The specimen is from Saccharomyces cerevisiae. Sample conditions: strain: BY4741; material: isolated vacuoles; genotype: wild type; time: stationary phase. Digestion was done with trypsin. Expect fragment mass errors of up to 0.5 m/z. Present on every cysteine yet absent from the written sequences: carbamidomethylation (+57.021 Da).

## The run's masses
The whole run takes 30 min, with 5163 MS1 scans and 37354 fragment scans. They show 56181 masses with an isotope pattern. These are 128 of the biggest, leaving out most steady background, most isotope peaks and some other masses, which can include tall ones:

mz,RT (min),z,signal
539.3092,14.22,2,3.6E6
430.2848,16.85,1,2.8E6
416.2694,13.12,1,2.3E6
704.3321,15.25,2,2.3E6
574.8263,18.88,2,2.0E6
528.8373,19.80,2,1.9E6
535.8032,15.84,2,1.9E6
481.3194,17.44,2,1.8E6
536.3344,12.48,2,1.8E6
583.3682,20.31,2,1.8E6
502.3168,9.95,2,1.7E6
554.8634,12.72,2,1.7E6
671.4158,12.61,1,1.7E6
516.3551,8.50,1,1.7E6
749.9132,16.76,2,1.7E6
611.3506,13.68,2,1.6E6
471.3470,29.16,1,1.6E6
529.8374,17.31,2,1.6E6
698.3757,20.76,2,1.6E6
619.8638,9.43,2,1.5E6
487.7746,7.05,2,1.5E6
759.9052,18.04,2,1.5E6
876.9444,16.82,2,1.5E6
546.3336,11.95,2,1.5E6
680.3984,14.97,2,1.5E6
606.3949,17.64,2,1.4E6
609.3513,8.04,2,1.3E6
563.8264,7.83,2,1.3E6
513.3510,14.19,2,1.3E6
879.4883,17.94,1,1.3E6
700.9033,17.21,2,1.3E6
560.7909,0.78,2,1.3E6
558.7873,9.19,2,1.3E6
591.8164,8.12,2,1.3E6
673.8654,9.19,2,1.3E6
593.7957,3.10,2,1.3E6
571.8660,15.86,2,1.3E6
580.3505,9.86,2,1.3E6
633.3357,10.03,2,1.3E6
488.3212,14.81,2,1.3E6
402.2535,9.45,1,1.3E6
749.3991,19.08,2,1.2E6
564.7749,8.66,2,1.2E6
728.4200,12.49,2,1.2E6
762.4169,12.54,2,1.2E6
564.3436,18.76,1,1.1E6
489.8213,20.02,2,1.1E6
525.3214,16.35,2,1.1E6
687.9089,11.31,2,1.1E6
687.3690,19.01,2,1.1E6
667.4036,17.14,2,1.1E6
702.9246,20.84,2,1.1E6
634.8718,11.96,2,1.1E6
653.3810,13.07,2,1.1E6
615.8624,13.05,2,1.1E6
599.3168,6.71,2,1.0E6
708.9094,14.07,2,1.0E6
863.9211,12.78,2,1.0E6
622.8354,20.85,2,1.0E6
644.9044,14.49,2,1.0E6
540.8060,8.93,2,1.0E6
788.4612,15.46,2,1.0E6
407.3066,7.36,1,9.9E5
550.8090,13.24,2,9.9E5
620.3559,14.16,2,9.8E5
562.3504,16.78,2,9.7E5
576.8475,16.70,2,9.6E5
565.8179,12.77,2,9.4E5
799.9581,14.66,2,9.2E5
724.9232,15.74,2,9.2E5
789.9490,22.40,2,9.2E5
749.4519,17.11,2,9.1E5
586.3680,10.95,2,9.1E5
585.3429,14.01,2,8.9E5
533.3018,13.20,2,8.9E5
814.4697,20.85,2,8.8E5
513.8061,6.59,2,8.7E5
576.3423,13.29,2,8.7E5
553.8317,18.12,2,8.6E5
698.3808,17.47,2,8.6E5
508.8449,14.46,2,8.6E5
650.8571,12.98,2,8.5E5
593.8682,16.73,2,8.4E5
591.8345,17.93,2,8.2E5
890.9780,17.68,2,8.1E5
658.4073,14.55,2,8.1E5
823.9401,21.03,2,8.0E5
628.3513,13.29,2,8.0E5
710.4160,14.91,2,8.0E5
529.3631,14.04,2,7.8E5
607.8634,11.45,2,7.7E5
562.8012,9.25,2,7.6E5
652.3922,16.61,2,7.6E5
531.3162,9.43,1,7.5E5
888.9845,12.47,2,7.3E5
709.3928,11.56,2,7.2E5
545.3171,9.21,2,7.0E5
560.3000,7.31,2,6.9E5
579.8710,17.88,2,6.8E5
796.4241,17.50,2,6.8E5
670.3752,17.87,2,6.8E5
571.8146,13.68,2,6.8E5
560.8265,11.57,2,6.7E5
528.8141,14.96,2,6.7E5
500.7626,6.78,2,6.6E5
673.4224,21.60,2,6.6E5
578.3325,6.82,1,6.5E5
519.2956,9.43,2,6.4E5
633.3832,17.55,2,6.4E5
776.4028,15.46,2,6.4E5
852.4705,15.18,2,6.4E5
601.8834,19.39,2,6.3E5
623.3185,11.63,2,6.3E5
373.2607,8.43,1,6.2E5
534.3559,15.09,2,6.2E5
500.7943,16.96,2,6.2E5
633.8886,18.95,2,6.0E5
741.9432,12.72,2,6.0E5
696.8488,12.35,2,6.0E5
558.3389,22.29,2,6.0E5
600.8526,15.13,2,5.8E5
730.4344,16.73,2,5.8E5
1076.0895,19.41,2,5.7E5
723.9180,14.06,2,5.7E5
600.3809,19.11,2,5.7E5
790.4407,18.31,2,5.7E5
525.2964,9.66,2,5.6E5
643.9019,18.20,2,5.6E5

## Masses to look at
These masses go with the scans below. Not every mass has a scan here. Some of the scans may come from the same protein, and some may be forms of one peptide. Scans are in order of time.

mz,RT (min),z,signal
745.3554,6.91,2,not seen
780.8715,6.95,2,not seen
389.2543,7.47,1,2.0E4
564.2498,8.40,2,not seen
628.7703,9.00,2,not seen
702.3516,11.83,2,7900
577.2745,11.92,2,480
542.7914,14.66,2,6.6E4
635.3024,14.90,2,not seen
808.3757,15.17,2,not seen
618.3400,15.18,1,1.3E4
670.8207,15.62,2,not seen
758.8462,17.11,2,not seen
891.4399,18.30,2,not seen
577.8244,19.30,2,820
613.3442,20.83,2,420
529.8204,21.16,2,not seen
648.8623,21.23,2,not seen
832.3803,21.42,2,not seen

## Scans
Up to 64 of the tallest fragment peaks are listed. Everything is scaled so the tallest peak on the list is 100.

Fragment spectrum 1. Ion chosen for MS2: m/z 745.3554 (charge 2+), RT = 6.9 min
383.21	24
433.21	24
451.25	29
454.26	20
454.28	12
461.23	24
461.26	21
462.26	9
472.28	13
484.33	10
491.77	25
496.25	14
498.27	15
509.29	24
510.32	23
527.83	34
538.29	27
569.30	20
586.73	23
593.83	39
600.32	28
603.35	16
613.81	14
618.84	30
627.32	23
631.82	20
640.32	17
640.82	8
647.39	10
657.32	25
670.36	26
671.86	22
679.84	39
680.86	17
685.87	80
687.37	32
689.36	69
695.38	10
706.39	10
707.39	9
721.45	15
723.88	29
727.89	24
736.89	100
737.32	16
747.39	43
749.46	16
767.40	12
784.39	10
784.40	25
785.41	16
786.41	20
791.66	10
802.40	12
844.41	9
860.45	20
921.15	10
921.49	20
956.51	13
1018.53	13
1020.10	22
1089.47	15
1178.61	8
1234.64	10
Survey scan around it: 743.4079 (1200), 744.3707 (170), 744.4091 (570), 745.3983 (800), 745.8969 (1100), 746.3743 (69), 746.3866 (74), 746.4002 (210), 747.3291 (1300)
Proposed peptides:
- LPSSSPHSQAPSGHT (confident)
From: E3 ubiquitin-protein ligase RSP5 (RSP5, P39940)
Assignments:
383.21	24	y4-H2O
433.21	24	?
451.25	29	?
454.26	20	b5-H2O
454.28	12	?
461.23	24	y9++ or b9++
461.26	21	?
462.26	9	?
472.28	13	b5
484.33	10	?
491.77	25	?
496.25	14	?
498.27	15	y5
509.29	24	?
510.32	23	?
527.83	34	?
538.29	27	?
569.30	20	y6 or b6
586.73	23	?
593.83	39	?
600.32	28	?
603.35	16	?
613.81	14	?
618.84	30	?
627.32	23	?
631.82	20	?
640.32	17	y13++
640.82	8	?
647.39	10	?
657.32	25	?
670.36	26	?
671.86	22	?
679.84	39	y14-H2O++
680.86	17	?
685.87	80	b14++
687.37	32	?
689.36	69	?
695.38	10	?
706.39	10	b7
707.39	9	?
721.45	15	?
723.88	29	?
727.89	24	?
736.89	100	?
737.32	16	?
747.39	43	?
749.46	16	?
767.40	12	?
784.39	10	?
784.40	25	y8
785.41	16	y8 iso1
786.41	20	?
791.66	10	?
802.40	12	?
844.41	9	?
860.45	20	?
921.15	10	?
921.49	20	y9 or b9
956.51	13	?
1018.53	13	y10
1020.10	22	?
1089.47	15	b11
1178.61	8	?
1234.64	10	?

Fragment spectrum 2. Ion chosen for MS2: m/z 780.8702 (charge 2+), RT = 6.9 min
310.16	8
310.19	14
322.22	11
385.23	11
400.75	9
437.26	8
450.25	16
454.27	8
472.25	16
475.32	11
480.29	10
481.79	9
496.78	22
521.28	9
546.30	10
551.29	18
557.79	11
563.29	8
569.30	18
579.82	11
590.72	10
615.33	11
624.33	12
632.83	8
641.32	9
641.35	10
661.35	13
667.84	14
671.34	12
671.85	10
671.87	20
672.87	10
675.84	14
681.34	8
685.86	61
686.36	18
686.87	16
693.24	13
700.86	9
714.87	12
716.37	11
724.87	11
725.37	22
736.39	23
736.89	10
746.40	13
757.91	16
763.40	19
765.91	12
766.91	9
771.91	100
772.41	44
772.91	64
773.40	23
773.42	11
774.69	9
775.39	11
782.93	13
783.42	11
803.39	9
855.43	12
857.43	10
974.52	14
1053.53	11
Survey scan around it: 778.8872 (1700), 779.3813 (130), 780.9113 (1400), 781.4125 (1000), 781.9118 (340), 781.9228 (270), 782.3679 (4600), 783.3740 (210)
Proposed peptides:
- LPSSSPHSQAPSGHTA (confident)
From: E3 ubiquitin-protein ligase RSP5 (RSP5, P39940)
Assignments:
310.16	8	?
310.19	14	y3-H2O
322.22	11	?
385.23	11	y4 or b4
400.75	9	?
437.26	8	?
450.25	16	?
454.27	8	b5-H2O or y5-H2O
472.25	16	y5 or b5
475.32	11	?
480.29	10	?
481.79	9	?
496.78	22	y10++ or b10++
521.28	9	?
546.30	10	?
551.29	18	b6-H2O or y6-H2O
557.79	11	?
563.29	8	?
569.30	18	y6 or b6
579.82	11	?
590.72	10	?
615.33	11	?
624.33	12	?
632.83	8	?
641.32	9	?
641.35	10	?
661.35	13	?
667.84	14	?
671.34	12	?
671.85	10	?
671.87	20	?
672.87	10	?
675.84	14	?
681.34	8	?
685.86	61	b14++
686.36	18	?
686.87	16	?
693.24	13	?
700.86	9	?
714.87	12	?
716.37	11	?
724.87	11	?
725.37	22	?
736.39	23	?
736.89	10	?
746.40	13	?
757.91	16	?
763.40	19	?
765.91	12	?
766.91	9	?
771.91	100	prec-H2O++
772.41	44	?
772.91	64	?
773.40	23	?
773.42	11	?
774.69	9	?
775.39	11	b8-H2O
782.93	13	?
783.42	11	?
803.39	9	?
855.43	12	y9
857.43	10	?
974.52	14	b10-H2O or y10-H2O
1053.53	11	?

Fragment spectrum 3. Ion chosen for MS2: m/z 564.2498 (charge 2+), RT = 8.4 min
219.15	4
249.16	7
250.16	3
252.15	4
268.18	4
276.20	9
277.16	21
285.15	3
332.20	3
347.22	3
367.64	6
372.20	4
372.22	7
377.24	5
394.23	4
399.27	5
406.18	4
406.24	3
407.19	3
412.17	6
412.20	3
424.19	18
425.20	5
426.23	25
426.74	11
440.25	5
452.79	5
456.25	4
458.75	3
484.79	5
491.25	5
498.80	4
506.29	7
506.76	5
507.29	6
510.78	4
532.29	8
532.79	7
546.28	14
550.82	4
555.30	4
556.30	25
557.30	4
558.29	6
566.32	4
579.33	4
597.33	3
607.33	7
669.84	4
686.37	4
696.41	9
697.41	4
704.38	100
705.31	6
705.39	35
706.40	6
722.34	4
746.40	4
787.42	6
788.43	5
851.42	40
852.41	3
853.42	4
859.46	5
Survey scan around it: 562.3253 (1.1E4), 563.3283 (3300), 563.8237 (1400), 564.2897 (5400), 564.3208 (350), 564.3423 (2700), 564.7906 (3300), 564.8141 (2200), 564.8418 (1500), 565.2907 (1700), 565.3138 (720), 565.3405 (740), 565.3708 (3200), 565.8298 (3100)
Proposed peptides:
- FEM(+15.99)PTETEK (confident)
From: Probable circularly permuted 1,3-beta-glucanase YJL171C (TOH1, P46992)
Assignments:
219.15	4	?
249.16	7	a2
250.16	3	?
252.15	4	?
268.18	4	?
276.20	9	y2
277.16	21	b2
285.15	3	?
332.20	3	?
347.22	3	?
367.64	6	?
372.20	4	?
372.22	7	?
377.24	5	y3
394.23	4	?
399.27	5	?
406.18	4	b3-H2O
406.24	3	?
407.19	3	?
412.17	6	?
412.20	3	?
424.19	18	b3
425.20	5	b3 iso1
426.23	25	y7++
426.74	11	?
440.25	5	?
452.79	5	?
456.25	4	?
458.75	3	?
484.79	5	?
491.25	5	?
498.80	4	?
506.29	7	y4
506.76	5	?
507.29	6	?
510.78	4	?
532.29	8	?
532.79	7	?
546.28	14	?
550.82	4	?
555.30	4	?
556.30	25	?
557.30	4	?
558.29	6	?
566.32	4	?
579.33	4	?
597.33	3	?
607.33	7	y5
669.84	4	?
686.37	4	y6-H2O
696.41	9	?
697.41	4	?
704.38	100	y6
705.31	6	y6 iso1
705.39	35	?
706.40	6	?
722.34	4	?
746.40	4	?
787.42	6	?
788.43	5	?
851.42	40	y7
852.41	3	b7
853.42	4	?
859.46	5	?

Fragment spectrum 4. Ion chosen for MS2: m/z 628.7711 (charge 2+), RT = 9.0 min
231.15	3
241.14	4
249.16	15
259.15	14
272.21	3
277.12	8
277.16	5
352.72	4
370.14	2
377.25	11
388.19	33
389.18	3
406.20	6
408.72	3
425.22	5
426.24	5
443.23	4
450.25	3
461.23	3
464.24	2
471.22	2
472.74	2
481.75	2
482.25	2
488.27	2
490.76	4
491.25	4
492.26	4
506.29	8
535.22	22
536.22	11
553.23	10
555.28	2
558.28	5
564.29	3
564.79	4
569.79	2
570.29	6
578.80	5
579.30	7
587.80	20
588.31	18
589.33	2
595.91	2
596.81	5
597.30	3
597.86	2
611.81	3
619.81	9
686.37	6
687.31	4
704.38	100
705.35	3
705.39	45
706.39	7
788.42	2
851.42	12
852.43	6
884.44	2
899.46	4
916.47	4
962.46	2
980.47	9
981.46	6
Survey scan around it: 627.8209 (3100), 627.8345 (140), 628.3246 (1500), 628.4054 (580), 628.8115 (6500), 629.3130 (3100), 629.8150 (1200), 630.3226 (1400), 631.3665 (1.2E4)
Compared with scan 3, this peptide measures about 129.04 Da heavier. Recurring here: that scan's y3, y4, y6 and y7. Shifted by that mass, divided by the ion's charge: scan 3's b2 to 406.20 (b3 here), b3 to 553.23 (b4 here), b7 to 981.46 (b8 here), y7++ to 490.76 (y8++ here).
Proposed peptides:
- EFEM(+15.99)PTETEK (confident)
From: Probable circularly permuted 1,3-beta-glucanase YJL171C (TOH1, P46992)
Assignments:
231.15	3	?
241.14	4	?
249.16	15	a2
259.15	14	b2-H2O or y2-NH3
272.21	3	?
277.12	8	b2
277.16	5	?
352.72	4	y6++
370.14	2	?
377.25	11	y3
388.19	33	b3-H2O
389.18	3	?
406.20	6	b3
408.72	3	?
425.22	5	?
426.24	5	?
443.23	4	?
450.25	3	?
461.23	3	?
464.24	2	?
471.22	2	?
472.74	2	?
481.75	2	?
482.25	2	?
488.27	2	y4-H2O
490.76	4	y8++
491.25	4	?
492.26	4	?
506.29	8	y4
535.22	22	b4-H2O
536.22	11	?
553.23	10	b4
555.28	2	?
558.28	5	?
564.29	3	y9++
564.79	4	?
569.79	2	?
570.29	6	?
578.80	5	?
579.30	7	?
587.80	20	?
588.31	18	?
589.33	2	?
595.91	2	?
596.81	5	?
597.30	3	?
597.86	2	?
611.81	3	?
619.81	9	prec-H2O++
686.37	6	y6-H2O
687.31	4	?
704.38	100	y6
705.35	3	y6 iso1
705.39	45	?
706.39	7	?
788.42	2	?
851.42	12	y7
852.43	6	?
884.44	2	?
899.46	4	?
916.47	4	?
962.46	2	y8-H2O
980.47	9	y8
981.46	6	b8

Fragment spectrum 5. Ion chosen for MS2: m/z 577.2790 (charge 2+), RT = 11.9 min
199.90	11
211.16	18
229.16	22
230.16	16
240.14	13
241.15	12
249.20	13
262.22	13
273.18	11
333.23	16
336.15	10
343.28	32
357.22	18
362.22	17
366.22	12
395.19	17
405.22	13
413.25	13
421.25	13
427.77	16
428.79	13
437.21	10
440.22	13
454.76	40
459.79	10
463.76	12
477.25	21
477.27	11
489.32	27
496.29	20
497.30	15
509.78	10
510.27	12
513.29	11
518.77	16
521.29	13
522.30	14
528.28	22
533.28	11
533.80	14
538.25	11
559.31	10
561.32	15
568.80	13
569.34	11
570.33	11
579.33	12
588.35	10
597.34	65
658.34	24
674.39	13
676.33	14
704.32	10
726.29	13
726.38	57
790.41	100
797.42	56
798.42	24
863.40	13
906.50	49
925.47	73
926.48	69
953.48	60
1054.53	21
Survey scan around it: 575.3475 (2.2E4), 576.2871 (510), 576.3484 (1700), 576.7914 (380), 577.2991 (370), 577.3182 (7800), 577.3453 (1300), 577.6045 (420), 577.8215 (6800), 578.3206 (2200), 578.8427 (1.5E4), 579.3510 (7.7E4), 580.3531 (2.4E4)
Proposed peptides:
- VEQAETYWK (confident)
From: Protein PBDC1 homolog (YPL225W, Q08971)
Assignments:
199.90	11	?
211.16	18	b2-H2O
229.16	22	b2
230.16	16	?
240.14	13	?
241.15	12	?
249.20	13	?
262.22	13	?
273.18	11	?
333.23	16	y2
336.15	10	?
343.28	32	?
357.22	18	b3
362.22	17	?
366.22	12	?
395.19	17	?
405.22	13	?
413.25	13	?
421.25	13	?
427.77	16	?
428.79	13	?
437.21	10	?
440.22	13	?
454.76	40	?
459.79	10	?
463.76	12	?
477.25	21	?
477.27	11	?
489.32	27	?
496.29	20	y3
497.30	15	?
509.78	10	?
510.27	12	?
513.29	11	?
518.77	16	?
521.29	13	?
522.30	14	?
528.28	22	?
533.28	11	?
533.80	14	?
538.25	11	?
559.31	10	?
561.32	15	?
568.80	13	?
569.34	11	?
570.33	11	?
579.33	12	y4-H2O
588.35	10	?
597.34	65	y4
658.34	24	b6
674.39	13	?
676.33	14	?
704.32	10	?
726.29	13	?
726.38	57	y5
790.41	100	?
797.42	56	y6
798.42	24	y6 iso1
863.40	13	?
906.50	49	?
925.47	73	y7
926.48	69	?
953.48	60	?
1054.53	21	y8

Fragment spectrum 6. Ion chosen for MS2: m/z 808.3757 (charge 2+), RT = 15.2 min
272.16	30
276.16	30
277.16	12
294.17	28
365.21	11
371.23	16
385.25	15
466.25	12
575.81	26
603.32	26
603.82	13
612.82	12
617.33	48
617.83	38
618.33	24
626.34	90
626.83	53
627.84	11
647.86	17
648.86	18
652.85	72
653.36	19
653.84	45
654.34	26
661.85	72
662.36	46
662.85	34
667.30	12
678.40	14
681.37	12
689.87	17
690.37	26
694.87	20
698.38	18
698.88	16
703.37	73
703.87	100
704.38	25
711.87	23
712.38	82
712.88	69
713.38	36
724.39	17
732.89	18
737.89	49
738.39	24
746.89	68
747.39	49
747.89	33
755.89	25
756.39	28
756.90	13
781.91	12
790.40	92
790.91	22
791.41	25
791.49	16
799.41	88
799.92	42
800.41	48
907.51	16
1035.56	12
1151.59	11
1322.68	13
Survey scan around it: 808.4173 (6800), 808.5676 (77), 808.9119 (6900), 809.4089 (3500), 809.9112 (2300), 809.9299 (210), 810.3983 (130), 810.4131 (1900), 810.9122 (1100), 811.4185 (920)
Proposed peptides:
- VGDVLGHLDEDTATSS (confident)
From: E3 ubiquitin-protein ligase RSP5 (RSP5, P39940)
Assignments:
272.16	30	b3
276.16	30	y3-H2O
277.16	12	?
294.17	28	y3
365.21	11	y4
371.23	16	b4
385.25	15	?
466.25	12	y5 or b5-H2O
575.81	26	b11++
603.32	26	?
603.82	13	?
612.82	12	?
617.33	48	?
617.83	38	?
618.33	24	?
626.34	90	b12++
626.83	53	?
627.84	11	?
647.86	17	?
648.86	18	?
652.85	72	?
653.36	19	?
653.84	45	?
654.34	26	?
661.85	72	b13++
662.36	46	?
662.85	34	?
667.30	12	?
678.40	14	b7
681.37	12	?
689.87	17	?
690.37	26	?
694.87	20	?
698.38	18	?
698.88	16	?
703.37	73	?
703.87	100	?
704.38	25	?
711.87	23	?
712.38	82	b14++
712.88	69	?
713.38	36	?
724.39	17	?
732.89	18	?
737.89	49	?
738.39	24	?
746.89	68	?
747.39	49	?
747.89	33	?
755.89	25	b15++
756.39	28	?
756.90	13	?
781.91	12	?
790.40	92	?
790.91	22	?
791.41	25	?
791.49	16	?
799.41	88	prec-H2O++
799.92	42	?
800.41	48	?
907.51	16	?
1035.56	12	b10
1151.59	11	?
1322.68	13	b13

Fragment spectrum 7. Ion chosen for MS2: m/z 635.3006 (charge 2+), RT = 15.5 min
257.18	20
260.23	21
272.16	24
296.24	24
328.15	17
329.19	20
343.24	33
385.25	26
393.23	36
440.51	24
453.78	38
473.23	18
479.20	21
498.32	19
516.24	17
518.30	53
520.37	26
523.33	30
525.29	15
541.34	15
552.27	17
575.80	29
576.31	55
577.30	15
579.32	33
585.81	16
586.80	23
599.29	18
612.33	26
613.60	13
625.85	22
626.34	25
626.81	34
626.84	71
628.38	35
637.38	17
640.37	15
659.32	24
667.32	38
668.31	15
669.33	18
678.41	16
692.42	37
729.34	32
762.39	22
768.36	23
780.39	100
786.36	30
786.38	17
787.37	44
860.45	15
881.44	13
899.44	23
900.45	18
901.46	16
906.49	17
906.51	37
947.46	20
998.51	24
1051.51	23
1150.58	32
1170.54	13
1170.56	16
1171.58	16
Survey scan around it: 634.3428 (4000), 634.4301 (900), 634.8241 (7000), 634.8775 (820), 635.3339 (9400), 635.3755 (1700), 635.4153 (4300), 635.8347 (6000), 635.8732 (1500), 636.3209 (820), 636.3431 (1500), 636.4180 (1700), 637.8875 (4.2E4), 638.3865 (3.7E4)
Proposed peptides:
- VGDVLGHLDEDT (confident)
From: E3 ubiquitin-protein ligase RSP5 (RSP5, P39940)
Assignments:
257.18	20	?
260.23	21	?
272.16	24	b3
296.24	24	?
328.15	17	?
329.19	20	?
343.24	33	a4
385.25	26	?
393.23	36	?
440.51	24	?
453.78	38	b9++
473.23	18	?
479.20	21	y4
498.32	19	?
516.24	17	?
518.30	53	b10++
520.37	26	?
523.33	30	b6-H2O
525.29	15	?
541.34	15	b6
552.27	17	?
575.80	29	?
576.31	55	?
577.30	15	?
579.32	33	?
585.81	16	y11++
586.80	23	?
599.29	18	?
612.33	26	?
613.60	13	?
625.85	22	?
626.34	25	prec-H2O++
626.81	34	?
626.84	71	?
628.38	35	?
637.38	17	?
640.37	15	?
659.32	24	?
667.32	38	?
668.31	15	?
669.33	18	?
678.41	16	b7
692.42	37	?
729.34	32	y6
762.39	22	?
768.36	23	y7-H2O
780.39	100	?
786.36	30	y7
786.38	17	?
787.37	44	?
860.45	15	?
881.44	13	y8-H2O
899.44	23	y8
900.45	18	?
901.46	16	?
906.49	17	?
906.51	37	b9
947.46	20	?
998.51	24	y9
1051.51	23	?
1150.58	32	b11
1170.54	13	?
1170.56	16	y11
1171.58	16	?

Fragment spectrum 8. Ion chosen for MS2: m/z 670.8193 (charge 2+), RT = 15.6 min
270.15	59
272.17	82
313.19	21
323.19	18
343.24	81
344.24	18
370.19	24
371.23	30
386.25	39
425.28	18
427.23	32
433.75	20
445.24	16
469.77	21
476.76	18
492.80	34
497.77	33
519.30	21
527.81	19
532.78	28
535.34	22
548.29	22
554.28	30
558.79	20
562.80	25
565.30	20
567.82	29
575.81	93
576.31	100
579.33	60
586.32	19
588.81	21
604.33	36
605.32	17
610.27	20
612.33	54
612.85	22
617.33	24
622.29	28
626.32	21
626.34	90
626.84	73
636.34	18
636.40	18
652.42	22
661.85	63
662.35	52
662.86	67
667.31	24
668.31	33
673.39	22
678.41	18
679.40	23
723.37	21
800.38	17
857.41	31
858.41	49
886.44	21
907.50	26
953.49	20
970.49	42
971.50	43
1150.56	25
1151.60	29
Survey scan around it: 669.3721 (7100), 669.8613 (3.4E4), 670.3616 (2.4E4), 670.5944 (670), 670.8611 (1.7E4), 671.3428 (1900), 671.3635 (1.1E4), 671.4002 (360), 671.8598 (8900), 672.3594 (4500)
Relative to scan 7, this peptide measures about 71.04 Da heavier. The peaks in common include that scan's b3, b7 and b11. Shifted by that mass: scan 7's y6 to 800.38 (y7 here), y7 to 857.41 (y8 here), y8 to 970.49 (y9 here).
Proposed peptides:
- VGDVLGHLDEDTA (confident)
From: E3 ubiquitin-protein ligase RSP5 (RSP5, P39940)
Assignments:
270.15	59	?
272.17	82	b3
313.19	21	?
323.19	18	?
343.24	81	a4
344.24	18	?
370.19	24	?
371.23	30	b4
386.25	39	?
425.28	18	?
427.23	32	?
433.75	20	?
445.24	16	?
469.77	21	?
476.76	18	?
492.80	34	?
497.77	33	?
519.30	21	?
527.81	19	?
532.78	28	?
535.34	22	y10++
548.29	22	?
554.28	30	?
558.79	20	?
562.80	25	?
565.30	20	?
567.82	29	?
575.81	93	b11++
576.31	100	?
579.33	60	?
586.32	19	?
588.81	21	?
604.33	36	?
605.32	17	?
610.27	20	?
612.33	54	?
612.85	22	?
617.33	24	?
622.29	28	?
626.32	21	?
626.34	90	b12++
626.84	73	?
636.34	18	?
636.40	18	?
652.42	22	?
661.85	63	prec-H2O++
662.35	52	?
662.86	67	?
667.31	24	?
668.31	33	?
673.39	22	?
678.41	18	b7
679.40	23	?
723.37	21	?
800.38	17	y7
857.41	31	y8
858.41	49	?
886.44	21	?
907.50	26	?
953.49	20	?
970.49	42	y9
971.50	43	?
1150.56	25	b11
1151.60	29	?

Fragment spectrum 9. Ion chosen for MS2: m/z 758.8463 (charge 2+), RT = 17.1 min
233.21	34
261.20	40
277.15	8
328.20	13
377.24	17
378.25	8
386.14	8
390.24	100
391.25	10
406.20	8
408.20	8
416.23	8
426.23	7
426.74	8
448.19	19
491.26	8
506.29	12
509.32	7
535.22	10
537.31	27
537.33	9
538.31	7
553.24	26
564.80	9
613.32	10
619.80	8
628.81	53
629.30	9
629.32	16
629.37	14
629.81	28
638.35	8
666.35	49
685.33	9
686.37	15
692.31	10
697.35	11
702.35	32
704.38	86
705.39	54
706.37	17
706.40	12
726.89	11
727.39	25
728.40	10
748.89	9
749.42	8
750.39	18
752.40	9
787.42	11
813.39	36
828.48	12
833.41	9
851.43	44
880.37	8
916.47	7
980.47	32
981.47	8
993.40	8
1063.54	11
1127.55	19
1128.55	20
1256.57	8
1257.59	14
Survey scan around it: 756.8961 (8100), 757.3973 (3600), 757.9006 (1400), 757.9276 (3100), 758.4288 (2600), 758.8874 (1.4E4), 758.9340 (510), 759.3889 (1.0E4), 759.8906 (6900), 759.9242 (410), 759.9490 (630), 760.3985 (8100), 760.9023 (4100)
Compared with scan 4, this peptide measures about 260.15 Da heavier. Recurring here: that scan's y3, y4, y6, y7 and y8. Shifted by that mass: scan 4's b2 to 537.31 (b4 here), b3 to 666.35 (b5 here), b4 to 813.39 (b6 here).
Proposed peptides:
- LFEFEM(+15.99)PTETEK (confident)
From: Probable circularly permuted 1,3-beta-glucanase YJL171C (TOH1, P46992)
Assignments:
233.21	34	a2
261.20	40	b2
277.15	8	?
328.20	13	?
377.24	17	y3
378.25	8	?
386.14	8	?
390.24	100	b3
391.25	10	b3 iso1
406.20	8	?
408.20	8	?
416.23	8	?
426.23	7	y7++
426.74	8	?
448.19	19	?
491.26	8	?
506.29	12	y4
509.32	7	a4
535.22	10	?
537.31	27	b4
537.33	9	?
538.31	7	?
553.24	26	?
564.80	9	?
613.32	10	?
619.80	8	?
628.81	53	y10++
629.30	9	?
629.32	16	?
629.37	14	?
629.81	28	?
638.35	8	a5
666.35	49	b5
685.33	9	?
686.37	15	y6-H2O
692.31	10	?
697.35	11	?
702.35	32	y11++
704.38	86	y6
705.39	54	?
706.37	17	?
706.40	12	?
726.89	11	?
727.39	25	?
728.40	10	?
748.89	9	?
749.42	8	?
750.39	18	?
752.40	9	?
787.42	11	?
813.39	36	b6
828.48	12	?
833.41	9	y7-H2O
851.43	44	y7
880.37	8	?
916.47	7	?
980.47	32	y8
981.47	8	y8 iso1
993.40	8	b8-H2O
1063.54	11	?
1127.55	19	y9
1128.55	20	?
1256.57	8	y10
1257.59	14	?

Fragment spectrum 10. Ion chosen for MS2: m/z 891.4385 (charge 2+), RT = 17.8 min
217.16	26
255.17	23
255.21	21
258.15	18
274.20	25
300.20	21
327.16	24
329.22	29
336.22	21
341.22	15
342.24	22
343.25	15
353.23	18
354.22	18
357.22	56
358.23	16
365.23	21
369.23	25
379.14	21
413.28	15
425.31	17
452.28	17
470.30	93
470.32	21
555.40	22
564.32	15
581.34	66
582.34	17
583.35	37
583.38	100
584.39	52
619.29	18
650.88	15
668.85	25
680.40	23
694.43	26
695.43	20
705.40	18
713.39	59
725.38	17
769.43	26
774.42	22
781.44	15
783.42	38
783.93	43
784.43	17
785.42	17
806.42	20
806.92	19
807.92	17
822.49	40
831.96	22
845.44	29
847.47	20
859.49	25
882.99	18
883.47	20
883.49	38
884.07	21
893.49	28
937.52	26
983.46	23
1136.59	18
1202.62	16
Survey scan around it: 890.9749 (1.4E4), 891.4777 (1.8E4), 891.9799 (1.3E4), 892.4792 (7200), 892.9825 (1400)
Proposed peptides:
- LGADLIDM(+15.99)DQIQVHPT (confident)
From: Fumarate reductase 1 (FRD1, P32614)
Assignments:
217.16	26	y2
255.17	23	?
255.21	21	?
258.15	18	?
274.20	25	?
300.20	21	?
327.16	24	?
329.22	29	a4
336.22	21	y3-H2O
341.22	15	?
342.24	22	?
343.25	15	?
353.23	18	?
354.22	18	y3
357.22	56	b4
358.23	16	b4 iso1
365.23	21	?
369.23	25	?
379.14	21	?
413.28	15	?
425.31	17	?
452.28	17	b5-H2O
470.30	93	b5
470.32	21	?
555.40	22	a6
564.32	15	y5-NH3
581.34	66	y5
582.34	17	y5 iso1
583.35	37	?
583.38	100	b6
584.39	52	?
619.29	18	?
650.88	15	?
668.85	25	?
680.40	23	b7-H2O
694.43	26	y6
695.43	20	?
705.40	18	?
713.39	59	y12++
725.38	17	?
769.43	26	?
774.42	22	?
781.44	15	?
783.42	38	b14++
783.93	43	?
784.43	17	?
785.42	17	?
806.42	20	y14++
806.92	19	?
807.92	17	?
822.49	40	y7
831.96	22	?
845.44	29	b8
847.47	20	?
859.49	25	?
882.99	18	?
883.47	20	?
883.49	38	?
884.07	21	?
893.49	28	?
937.52	26	y8
983.46	23	?
1136.59	18	?
1202.62	16	?

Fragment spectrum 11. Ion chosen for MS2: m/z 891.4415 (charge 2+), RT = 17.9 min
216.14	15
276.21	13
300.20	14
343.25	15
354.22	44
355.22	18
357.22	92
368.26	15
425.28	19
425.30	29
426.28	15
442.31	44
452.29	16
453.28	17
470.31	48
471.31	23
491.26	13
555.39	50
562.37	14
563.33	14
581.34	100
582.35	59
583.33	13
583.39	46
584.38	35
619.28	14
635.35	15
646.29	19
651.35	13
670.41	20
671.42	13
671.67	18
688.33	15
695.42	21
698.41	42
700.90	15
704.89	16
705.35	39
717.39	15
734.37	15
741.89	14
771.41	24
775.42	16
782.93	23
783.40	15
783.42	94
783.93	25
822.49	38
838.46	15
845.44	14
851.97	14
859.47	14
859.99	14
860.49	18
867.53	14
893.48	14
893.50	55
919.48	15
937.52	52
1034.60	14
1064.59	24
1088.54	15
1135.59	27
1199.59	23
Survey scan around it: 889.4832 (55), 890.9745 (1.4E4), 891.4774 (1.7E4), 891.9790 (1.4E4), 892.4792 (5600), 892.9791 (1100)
The same precursor as scan 10 and at about the same time. Shared peaks include scan 10's b4, b5, b8, b14++, y3, y5, y7 and y8.
Proposed peptides:
- LGADLIDM(+15.99)DQIQVHPT (confident)
From: Fumarate reductase 1 (FRD1, P32614)
Assignments:
216.14	15	?
276.21	13	?
300.20	14	?
343.25	15	?
354.22	44	y3
355.22	18	?
357.22	92	b4
368.26	15	?
425.28	19	?
425.30	29	?
426.28	15	?
442.31	44	a5
452.29	16	b5-H2O
453.28	17	y4
470.31	48	b5
471.31	23	?
491.26	13	?
555.39	50	a6
562.37	14	?
563.33	14	?
581.34	100	y5
582.35	59	?
583.33	13	?
583.39	46	?
584.38	35	?
619.28	14	?
635.35	15	?
646.29	19	?
651.35	13	?
670.41	20	a7
671.42	13	?
671.67	18	?
688.33	15	?
695.42	21	?
698.41	42	b7
700.90	15	?
704.89	16	?
705.35	39	?
717.39	15	?
734.37	15	?
741.89	14	?
771.41	24	?
775.42	16	?
782.93	23	?
783.40	15	?
783.42	94	b14++
783.93	25	?
822.49	38	y7
838.46	15	?
845.44	14	b8
851.97	14	?
859.47	14	?
859.99	14	?
860.49	18	?
867.53	14	?
893.48	14	?
893.50	55	?
919.48	15	y8-H2O
937.52	52	y8
1034.60	14	?
1064.59	24	?
1088.54	15	b10
1135.59	27	?
1199.59	23	y10

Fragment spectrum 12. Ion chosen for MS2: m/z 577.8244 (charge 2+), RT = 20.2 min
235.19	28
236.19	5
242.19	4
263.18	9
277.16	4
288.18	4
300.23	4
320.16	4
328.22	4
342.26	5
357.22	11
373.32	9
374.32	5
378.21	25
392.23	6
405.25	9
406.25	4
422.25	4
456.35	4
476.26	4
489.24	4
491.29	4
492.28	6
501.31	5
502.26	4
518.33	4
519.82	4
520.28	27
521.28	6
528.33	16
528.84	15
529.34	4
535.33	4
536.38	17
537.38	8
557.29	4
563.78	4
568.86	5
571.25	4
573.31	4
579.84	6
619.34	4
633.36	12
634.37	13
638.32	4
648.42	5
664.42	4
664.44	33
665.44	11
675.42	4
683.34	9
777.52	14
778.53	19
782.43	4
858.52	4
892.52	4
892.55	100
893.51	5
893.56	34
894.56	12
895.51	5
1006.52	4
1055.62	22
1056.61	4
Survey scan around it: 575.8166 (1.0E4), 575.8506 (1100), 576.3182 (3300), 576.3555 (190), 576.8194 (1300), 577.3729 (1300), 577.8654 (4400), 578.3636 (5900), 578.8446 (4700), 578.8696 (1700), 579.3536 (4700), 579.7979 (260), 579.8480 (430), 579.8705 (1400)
Proposed peptides:
- VYDLQYILK (confident)
From: Vacuolar calcium ion transporter (VCX1, Q99385)
Assignments:
235.19	28	a2
236.19	5	?
242.19	4	y2-H2O
263.18	9	b2
277.16	4	?
288.18	4	?
300.23	4	?
320.16	4	?
328.22	4	?
342.26	5	?
357.22	11	?
373.32	9	y3
374.32	5	?
378.21	25	b3
392.23	6	?
405.25	9	?
406.25	4	?
422.25	4	?
456.35	4	?
476.26	4	?
489.24	4	?
491.29	4	b4
492.28	6	?
501.31	5	?
502.26	4	?
518.33	4	y4-H2O
519.82	4	?
520.28	27	?
521.28	6	?
528.33	16	y8++
528.84	15	?
529.34	4	?
535.33	4	?
536.38	17	y4
537.38	8	y4 iso1
557.29	4	?
563.78	4	?
568.86	5	prec-H2O++
571.25	4	?
573.31	4	?
579.84	6	?
619.34	4	b5
633.36	12	?
634.37	13	?
638.32	4	?
648.42	5	?
664.42	4	?
664.44	33	y5
665.44	11	y5 iso1
675.42	4	?
683.34	9	?
777.52	14	y6
778.53	19	?
782.43	4	b6
858.52	4	?
892.52	4	?
892.55	100	y7
893.51	5	y7 iso1
893.56	34	?
894.56	12	?
895.51	5	b7
1006.52	4	?
1055.62	22	y8
1056.61	4	y8 iso1

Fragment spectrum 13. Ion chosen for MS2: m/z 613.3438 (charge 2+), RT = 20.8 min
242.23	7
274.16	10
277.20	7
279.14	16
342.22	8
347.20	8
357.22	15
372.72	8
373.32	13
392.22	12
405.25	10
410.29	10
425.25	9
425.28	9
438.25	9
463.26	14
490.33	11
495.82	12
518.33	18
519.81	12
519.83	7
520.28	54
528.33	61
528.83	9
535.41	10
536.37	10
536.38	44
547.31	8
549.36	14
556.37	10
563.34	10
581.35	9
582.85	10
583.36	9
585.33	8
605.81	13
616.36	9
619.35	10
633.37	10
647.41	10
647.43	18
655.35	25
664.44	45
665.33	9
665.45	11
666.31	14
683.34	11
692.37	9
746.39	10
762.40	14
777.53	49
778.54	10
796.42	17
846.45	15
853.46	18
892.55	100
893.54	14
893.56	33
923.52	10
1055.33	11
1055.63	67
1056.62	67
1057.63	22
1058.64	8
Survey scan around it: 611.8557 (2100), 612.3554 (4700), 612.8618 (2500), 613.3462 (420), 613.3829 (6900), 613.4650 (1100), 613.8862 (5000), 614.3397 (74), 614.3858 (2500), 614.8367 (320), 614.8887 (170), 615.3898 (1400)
Compared with scan 12, the neutral mass is about 71.04 Da heavier. Recurring here: scan 12's y3, y4, y5, y6, y7, y8 and y8++. Moved by the same mass: that scan's b6 to 853.46 (b7 here).
Proposed peptides:
- AVYDLQYILK (confident)
From: Vacuolar calcium ion transporter (VCX1, Q99385)
Assignments:
242.23	7	y2-H2O
274.16	10	?
277.20	7	?
279.14	16	?
342.22	8	?
347.20	8	?
357.22	15	?
372.72	8	?
373.32	13	y3
392.22	12	?
405.25	10	?
410.29	10	?
425.25	9	?
425.28	9	?
438.25	9	?
463.26	14	?
490.33	11	?
495.82	12	?
518.33	18	y4-H2O
519.81	12	?
519.83	7	?
520.28	54	?
528.33	61	y8++
528.83	9	?
535.41	10	?
536.37	10	?
536.38	44	y4
547.31	8	?
549.36	14	?
556.37	10	?
563.34	10	?
581.35	9	?
582.85	10	?
583.36	9	?
585.33	8	?
605.81	13	?
616.36	9	?
619.35	10	?
633.37	10	?
647.41	10	?
647.43	18	y5-NH3
655.35	25	?
664.44	45	y5
665.33	9	y5 iso1
665.45	11	?
666.31	14	?
683.34	11	?
692.37	9	?
746.39	10	?
762.40	14	?
777.53	49	y6
778.54	10	y6 iso1
796.42	17	?
846.45	15	?
853.46	18	b7
892.55	100	y7
893.54	14	y7 iso1
893.56	33	?
923.52	10	?
1055.33	11	?
1055.63	67	y8
1056.62	67	?
1057.63	22	?
1058.64	8	?

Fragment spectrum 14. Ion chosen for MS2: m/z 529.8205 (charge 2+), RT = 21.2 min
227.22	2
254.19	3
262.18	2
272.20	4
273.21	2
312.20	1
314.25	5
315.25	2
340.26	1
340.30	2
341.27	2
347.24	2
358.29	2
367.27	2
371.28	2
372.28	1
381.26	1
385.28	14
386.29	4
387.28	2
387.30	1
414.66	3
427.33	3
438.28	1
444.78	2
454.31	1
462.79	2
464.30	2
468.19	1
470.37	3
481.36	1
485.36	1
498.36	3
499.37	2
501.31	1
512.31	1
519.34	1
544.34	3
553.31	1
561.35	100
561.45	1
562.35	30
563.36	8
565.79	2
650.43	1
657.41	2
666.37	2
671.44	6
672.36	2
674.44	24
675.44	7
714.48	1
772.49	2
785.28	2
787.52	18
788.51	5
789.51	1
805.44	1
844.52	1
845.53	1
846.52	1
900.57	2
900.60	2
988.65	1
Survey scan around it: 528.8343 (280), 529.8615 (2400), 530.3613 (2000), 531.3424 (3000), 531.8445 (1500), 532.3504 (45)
Proposed peptides:
- ASLLIPAAFR (confident)
From: Vacuolar calcium ion transporter (VCX1, Q99385)
Assignments:
227.22	2	?
254.19	3	b3-H2O
262.18	2	?
272.20	4	b3
273.21	2	?
312.20	1	?
314.25	5	?
315.25	2	?
340.26	1	?
340.30	2	?
341.27	2	?
347.24	2	?
358.29	2	?
367.27	2	b4-H2O
371.28	2	?
372.28	1	?
381.26	1	?
385.28	14	b4
386.29	4	b4 iso1
387.28	2	?
387.30	1	?
414.66	3	?
427.33	3	?
438.28	1	?
444.78	2	?
454.31	1	?
462.79	2	?
464.30	2	y4
468.19	1	?
470.37	3	a5
481.36	1	?
485.36	1	?
498.36	3	b5
499.37	2	?
501.31	1	?
512.31	1	?
519.34	1	?
544.34	3	y5-NH3
553.31	1	?
561.35	100	y5
561.45	1	?
562.35	30	?
563.36	8	?
565.79	2	?
650.43	1	?
657.41	2	?
666.37	2	?
671.44	6	?
672.36	2	?
674.44	24	y6
675.44	7	y6 iso1
714.48	1	?
772.49	2	?
785.28	2	?
787.52	18	y7
788.51	5	y7 iso1
789.51	1	?
805.44	1	?
844.52	1	?
845.53	1	?
846.52	1	?
900.57	2	?
900.60	2	?
988.65	1	?

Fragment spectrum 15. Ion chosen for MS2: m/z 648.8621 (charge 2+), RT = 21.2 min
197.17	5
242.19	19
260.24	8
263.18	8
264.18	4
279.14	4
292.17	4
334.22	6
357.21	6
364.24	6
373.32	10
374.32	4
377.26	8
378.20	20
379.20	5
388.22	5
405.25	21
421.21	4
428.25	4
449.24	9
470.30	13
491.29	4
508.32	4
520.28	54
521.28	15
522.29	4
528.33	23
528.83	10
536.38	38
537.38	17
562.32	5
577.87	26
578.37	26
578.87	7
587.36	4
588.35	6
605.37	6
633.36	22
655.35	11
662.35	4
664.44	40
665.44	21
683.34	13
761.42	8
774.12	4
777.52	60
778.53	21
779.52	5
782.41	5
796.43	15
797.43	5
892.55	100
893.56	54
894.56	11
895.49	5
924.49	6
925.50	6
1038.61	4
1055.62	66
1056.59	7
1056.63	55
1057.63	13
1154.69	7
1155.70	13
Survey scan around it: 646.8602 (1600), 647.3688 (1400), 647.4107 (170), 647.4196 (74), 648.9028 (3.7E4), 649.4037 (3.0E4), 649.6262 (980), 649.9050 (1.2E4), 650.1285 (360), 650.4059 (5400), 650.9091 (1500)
Compared with scan 13, this peptide measures about 71.04 Da heavier. The peaks in common include scan 13's y3, y4, y5, y6, y7, y8 and y8++. Shifted by that mass: that scan's b7 to 924.49 (b8 here).
Proposed peptides:
- AAVYDLQYILK (confident)
From: Vacuolar calcium ion transporter (VCX1, Q99385)
Assignments:
197.17	5	?
242.19	19	b3
260.24	8	y2
263.18	8	?
264.18	4	?
279.14	4	?
292.17	4	?
334.22	6	?
357.21	6	?
364.24	6	?
373.32	10	y3
374.32	4	?
377.26	8	a4
378.20	20	?
379.20	5	?
388.22	5	b4-NH3
405.25	21	b4
421.21	4	?
428.25	4	?
449.24	9	?
470.30	13	?
491.29	4	?
508.32	4	?
520.28	54	b5
521.28	15	b5 iso1
522.29	4	?
528.33	23	y8++
528.83	10	?
536.38	38	y4
537.38	17	y4 iso1
562.32	5	?
577.87	26	y9++
578.37	26	?
578.87	7	?
587.36	4	?
588.35	6	?
605.37	6	a6
633.36	22	b6
655.35	11	?
662.35	4	?
664.44	40	y5
665.44	21	y5 iso1
683.34	13	?
761.42	8	b7
774.12	4	?
777.52	60	y6
778.53	21	y6 iso1
779.52	5	?
782.41	5	?
796.43	15	?
797.43	5	?
892.55	100	y7
893.56	54	y7 iso1
894.56	11	?
895.49	5	?
924.49	6	b8
925.50	6	?
1038.61	4	y8-NH3
1055.62	66	y8
1056.59	7	y8 iso1
1056.63	55	?
1057.63	13	?
1154.69	7	y9
1155.70	13	?

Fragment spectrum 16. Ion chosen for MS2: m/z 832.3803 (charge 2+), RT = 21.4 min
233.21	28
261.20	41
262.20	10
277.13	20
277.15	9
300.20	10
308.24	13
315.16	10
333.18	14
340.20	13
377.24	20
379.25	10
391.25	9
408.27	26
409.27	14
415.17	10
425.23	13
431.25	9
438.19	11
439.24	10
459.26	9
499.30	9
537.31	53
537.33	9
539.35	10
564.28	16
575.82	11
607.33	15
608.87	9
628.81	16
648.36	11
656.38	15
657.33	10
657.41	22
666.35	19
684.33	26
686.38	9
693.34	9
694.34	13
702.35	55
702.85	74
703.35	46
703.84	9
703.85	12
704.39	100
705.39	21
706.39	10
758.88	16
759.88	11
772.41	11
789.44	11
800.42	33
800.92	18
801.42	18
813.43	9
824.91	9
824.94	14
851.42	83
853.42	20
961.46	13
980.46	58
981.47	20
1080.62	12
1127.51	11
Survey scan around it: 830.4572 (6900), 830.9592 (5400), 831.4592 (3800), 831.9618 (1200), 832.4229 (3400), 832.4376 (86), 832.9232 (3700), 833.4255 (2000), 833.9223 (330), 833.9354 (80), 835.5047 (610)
Against scan 9, the neutral mass is about 147.07 Da heavier. Shared peaks include that scan's y3, y6, y7, y8, y9, y10++ and y11++. Shifted by that mass: that scan's b2 to 408.27 (b3 here), b3 to 537.31 (b4 here), b4 to 684.33 (b5 here), b5 to 813.43 (b6 here).
Proposed peptides:
- FLFEFEM(+15.99)PTETEK (confident)
From: Probable circularly permuted 1,3-beta-glucanase YJL171C (TOH1, P46992)
Assignments:
233.21	28	a2
261.20	41	b2
262.20	10	?
277.13	20	?
277.15	9	?
300.20	10	?
308.24	13	?
315.16	10	?
333.18	14	?
340.20	13	?
377.24	20	y3
379.25	10	?
391.25	9	?
408.27	26	b3
409.27	14	?
415.17	10	?
425.23	13	?
431.25	9	?
438.19	11	?
439.24	10	?
459.26	9	?
499.30	9	?
537.31	53	b4
537.33	9	?
539.35	10	?
564.28	16	y9++
575.82	11	?
607.33	15	y5
608.87	9	?
628.81	16	y10++
648.36	11	?
656.38	15	a5
657.33	10	?
657.41	22	?
666.35	19	b5-H2O
684.33	26	b5
686.38	9	y6-H2O
693.34	9	?
694.34	13	?
702.35	55	y11++
702.85	74	?
703.35	46	?
703.84	9	?
703.85	12	?
704.39	100	y6
705.39	21	y6 iso1
706.39	10	?
758.88	16	y12++
759.88	11	?
772.41	11	?
789.44	11	?
800.42	33	?
800.92	18	?
801.42	18	?
813.43	9	b6
824.91	9	?
824.94	14	?
851.42	83	y7
853.42	20	?
961.46	13	?
980.46	58	y8
981.47	20	y8 iso1
1080.62	12	?
1127.51	11	y9

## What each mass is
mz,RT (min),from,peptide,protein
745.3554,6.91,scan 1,LPSSSPHSQAPSGHT,RSP5
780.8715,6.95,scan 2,LPSSSPHSQAPSGHTA,RSP5
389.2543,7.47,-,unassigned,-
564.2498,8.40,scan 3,FEM(+15.99)PTETEK,TOH1
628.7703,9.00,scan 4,EFEM(+15.99)PTETEK,TOH1
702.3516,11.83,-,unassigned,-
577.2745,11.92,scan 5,VEQAETYWK,YPL225W
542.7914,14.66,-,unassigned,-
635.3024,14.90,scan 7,VGDVLGHLDEDT,RSP5
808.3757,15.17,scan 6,VGDVLGHLDEDTATSS,RSP5
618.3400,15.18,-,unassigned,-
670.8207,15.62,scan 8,VGDVLGHLDEDTA,RSP5
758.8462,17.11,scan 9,LFEFEM(+15.99)PTETEK,TOH1
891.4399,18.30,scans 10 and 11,LGADLIDM(+15.99)DQIQVHPT,FRD1
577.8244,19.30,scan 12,VYDLQYILK,VCX1
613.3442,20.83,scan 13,AVYDLQYILK,VCX1
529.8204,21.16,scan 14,ASLLIPAAFR,VCX1
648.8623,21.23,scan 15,AAVYDLQYILK,VCX1
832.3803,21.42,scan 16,FLFEFEM(+15.99)PTETEK,TOH1

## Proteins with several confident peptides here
- Scans 1, 2, 6, 7 and 8: 5 peptides of E3 ubiquitin-protein ligase RSP5 (RSP5, P39940). These scans cover residues 91-106 and 138-153 of its 809 residues.
- Scans 3, 4, 9 and 16: 4 peptides of Probable circularly permuted 1,3-beta-glucanase YJL171C (TOH1, P46992). These scans cover residues 206-218 of its 396 residues.
- Scans 12, 13, 14 and 15: 4 peptides of Vacuolar calcium ion transporter (VCX1, Q99385). These scans cover residues 26-36 and 171-180 of its 411 residues.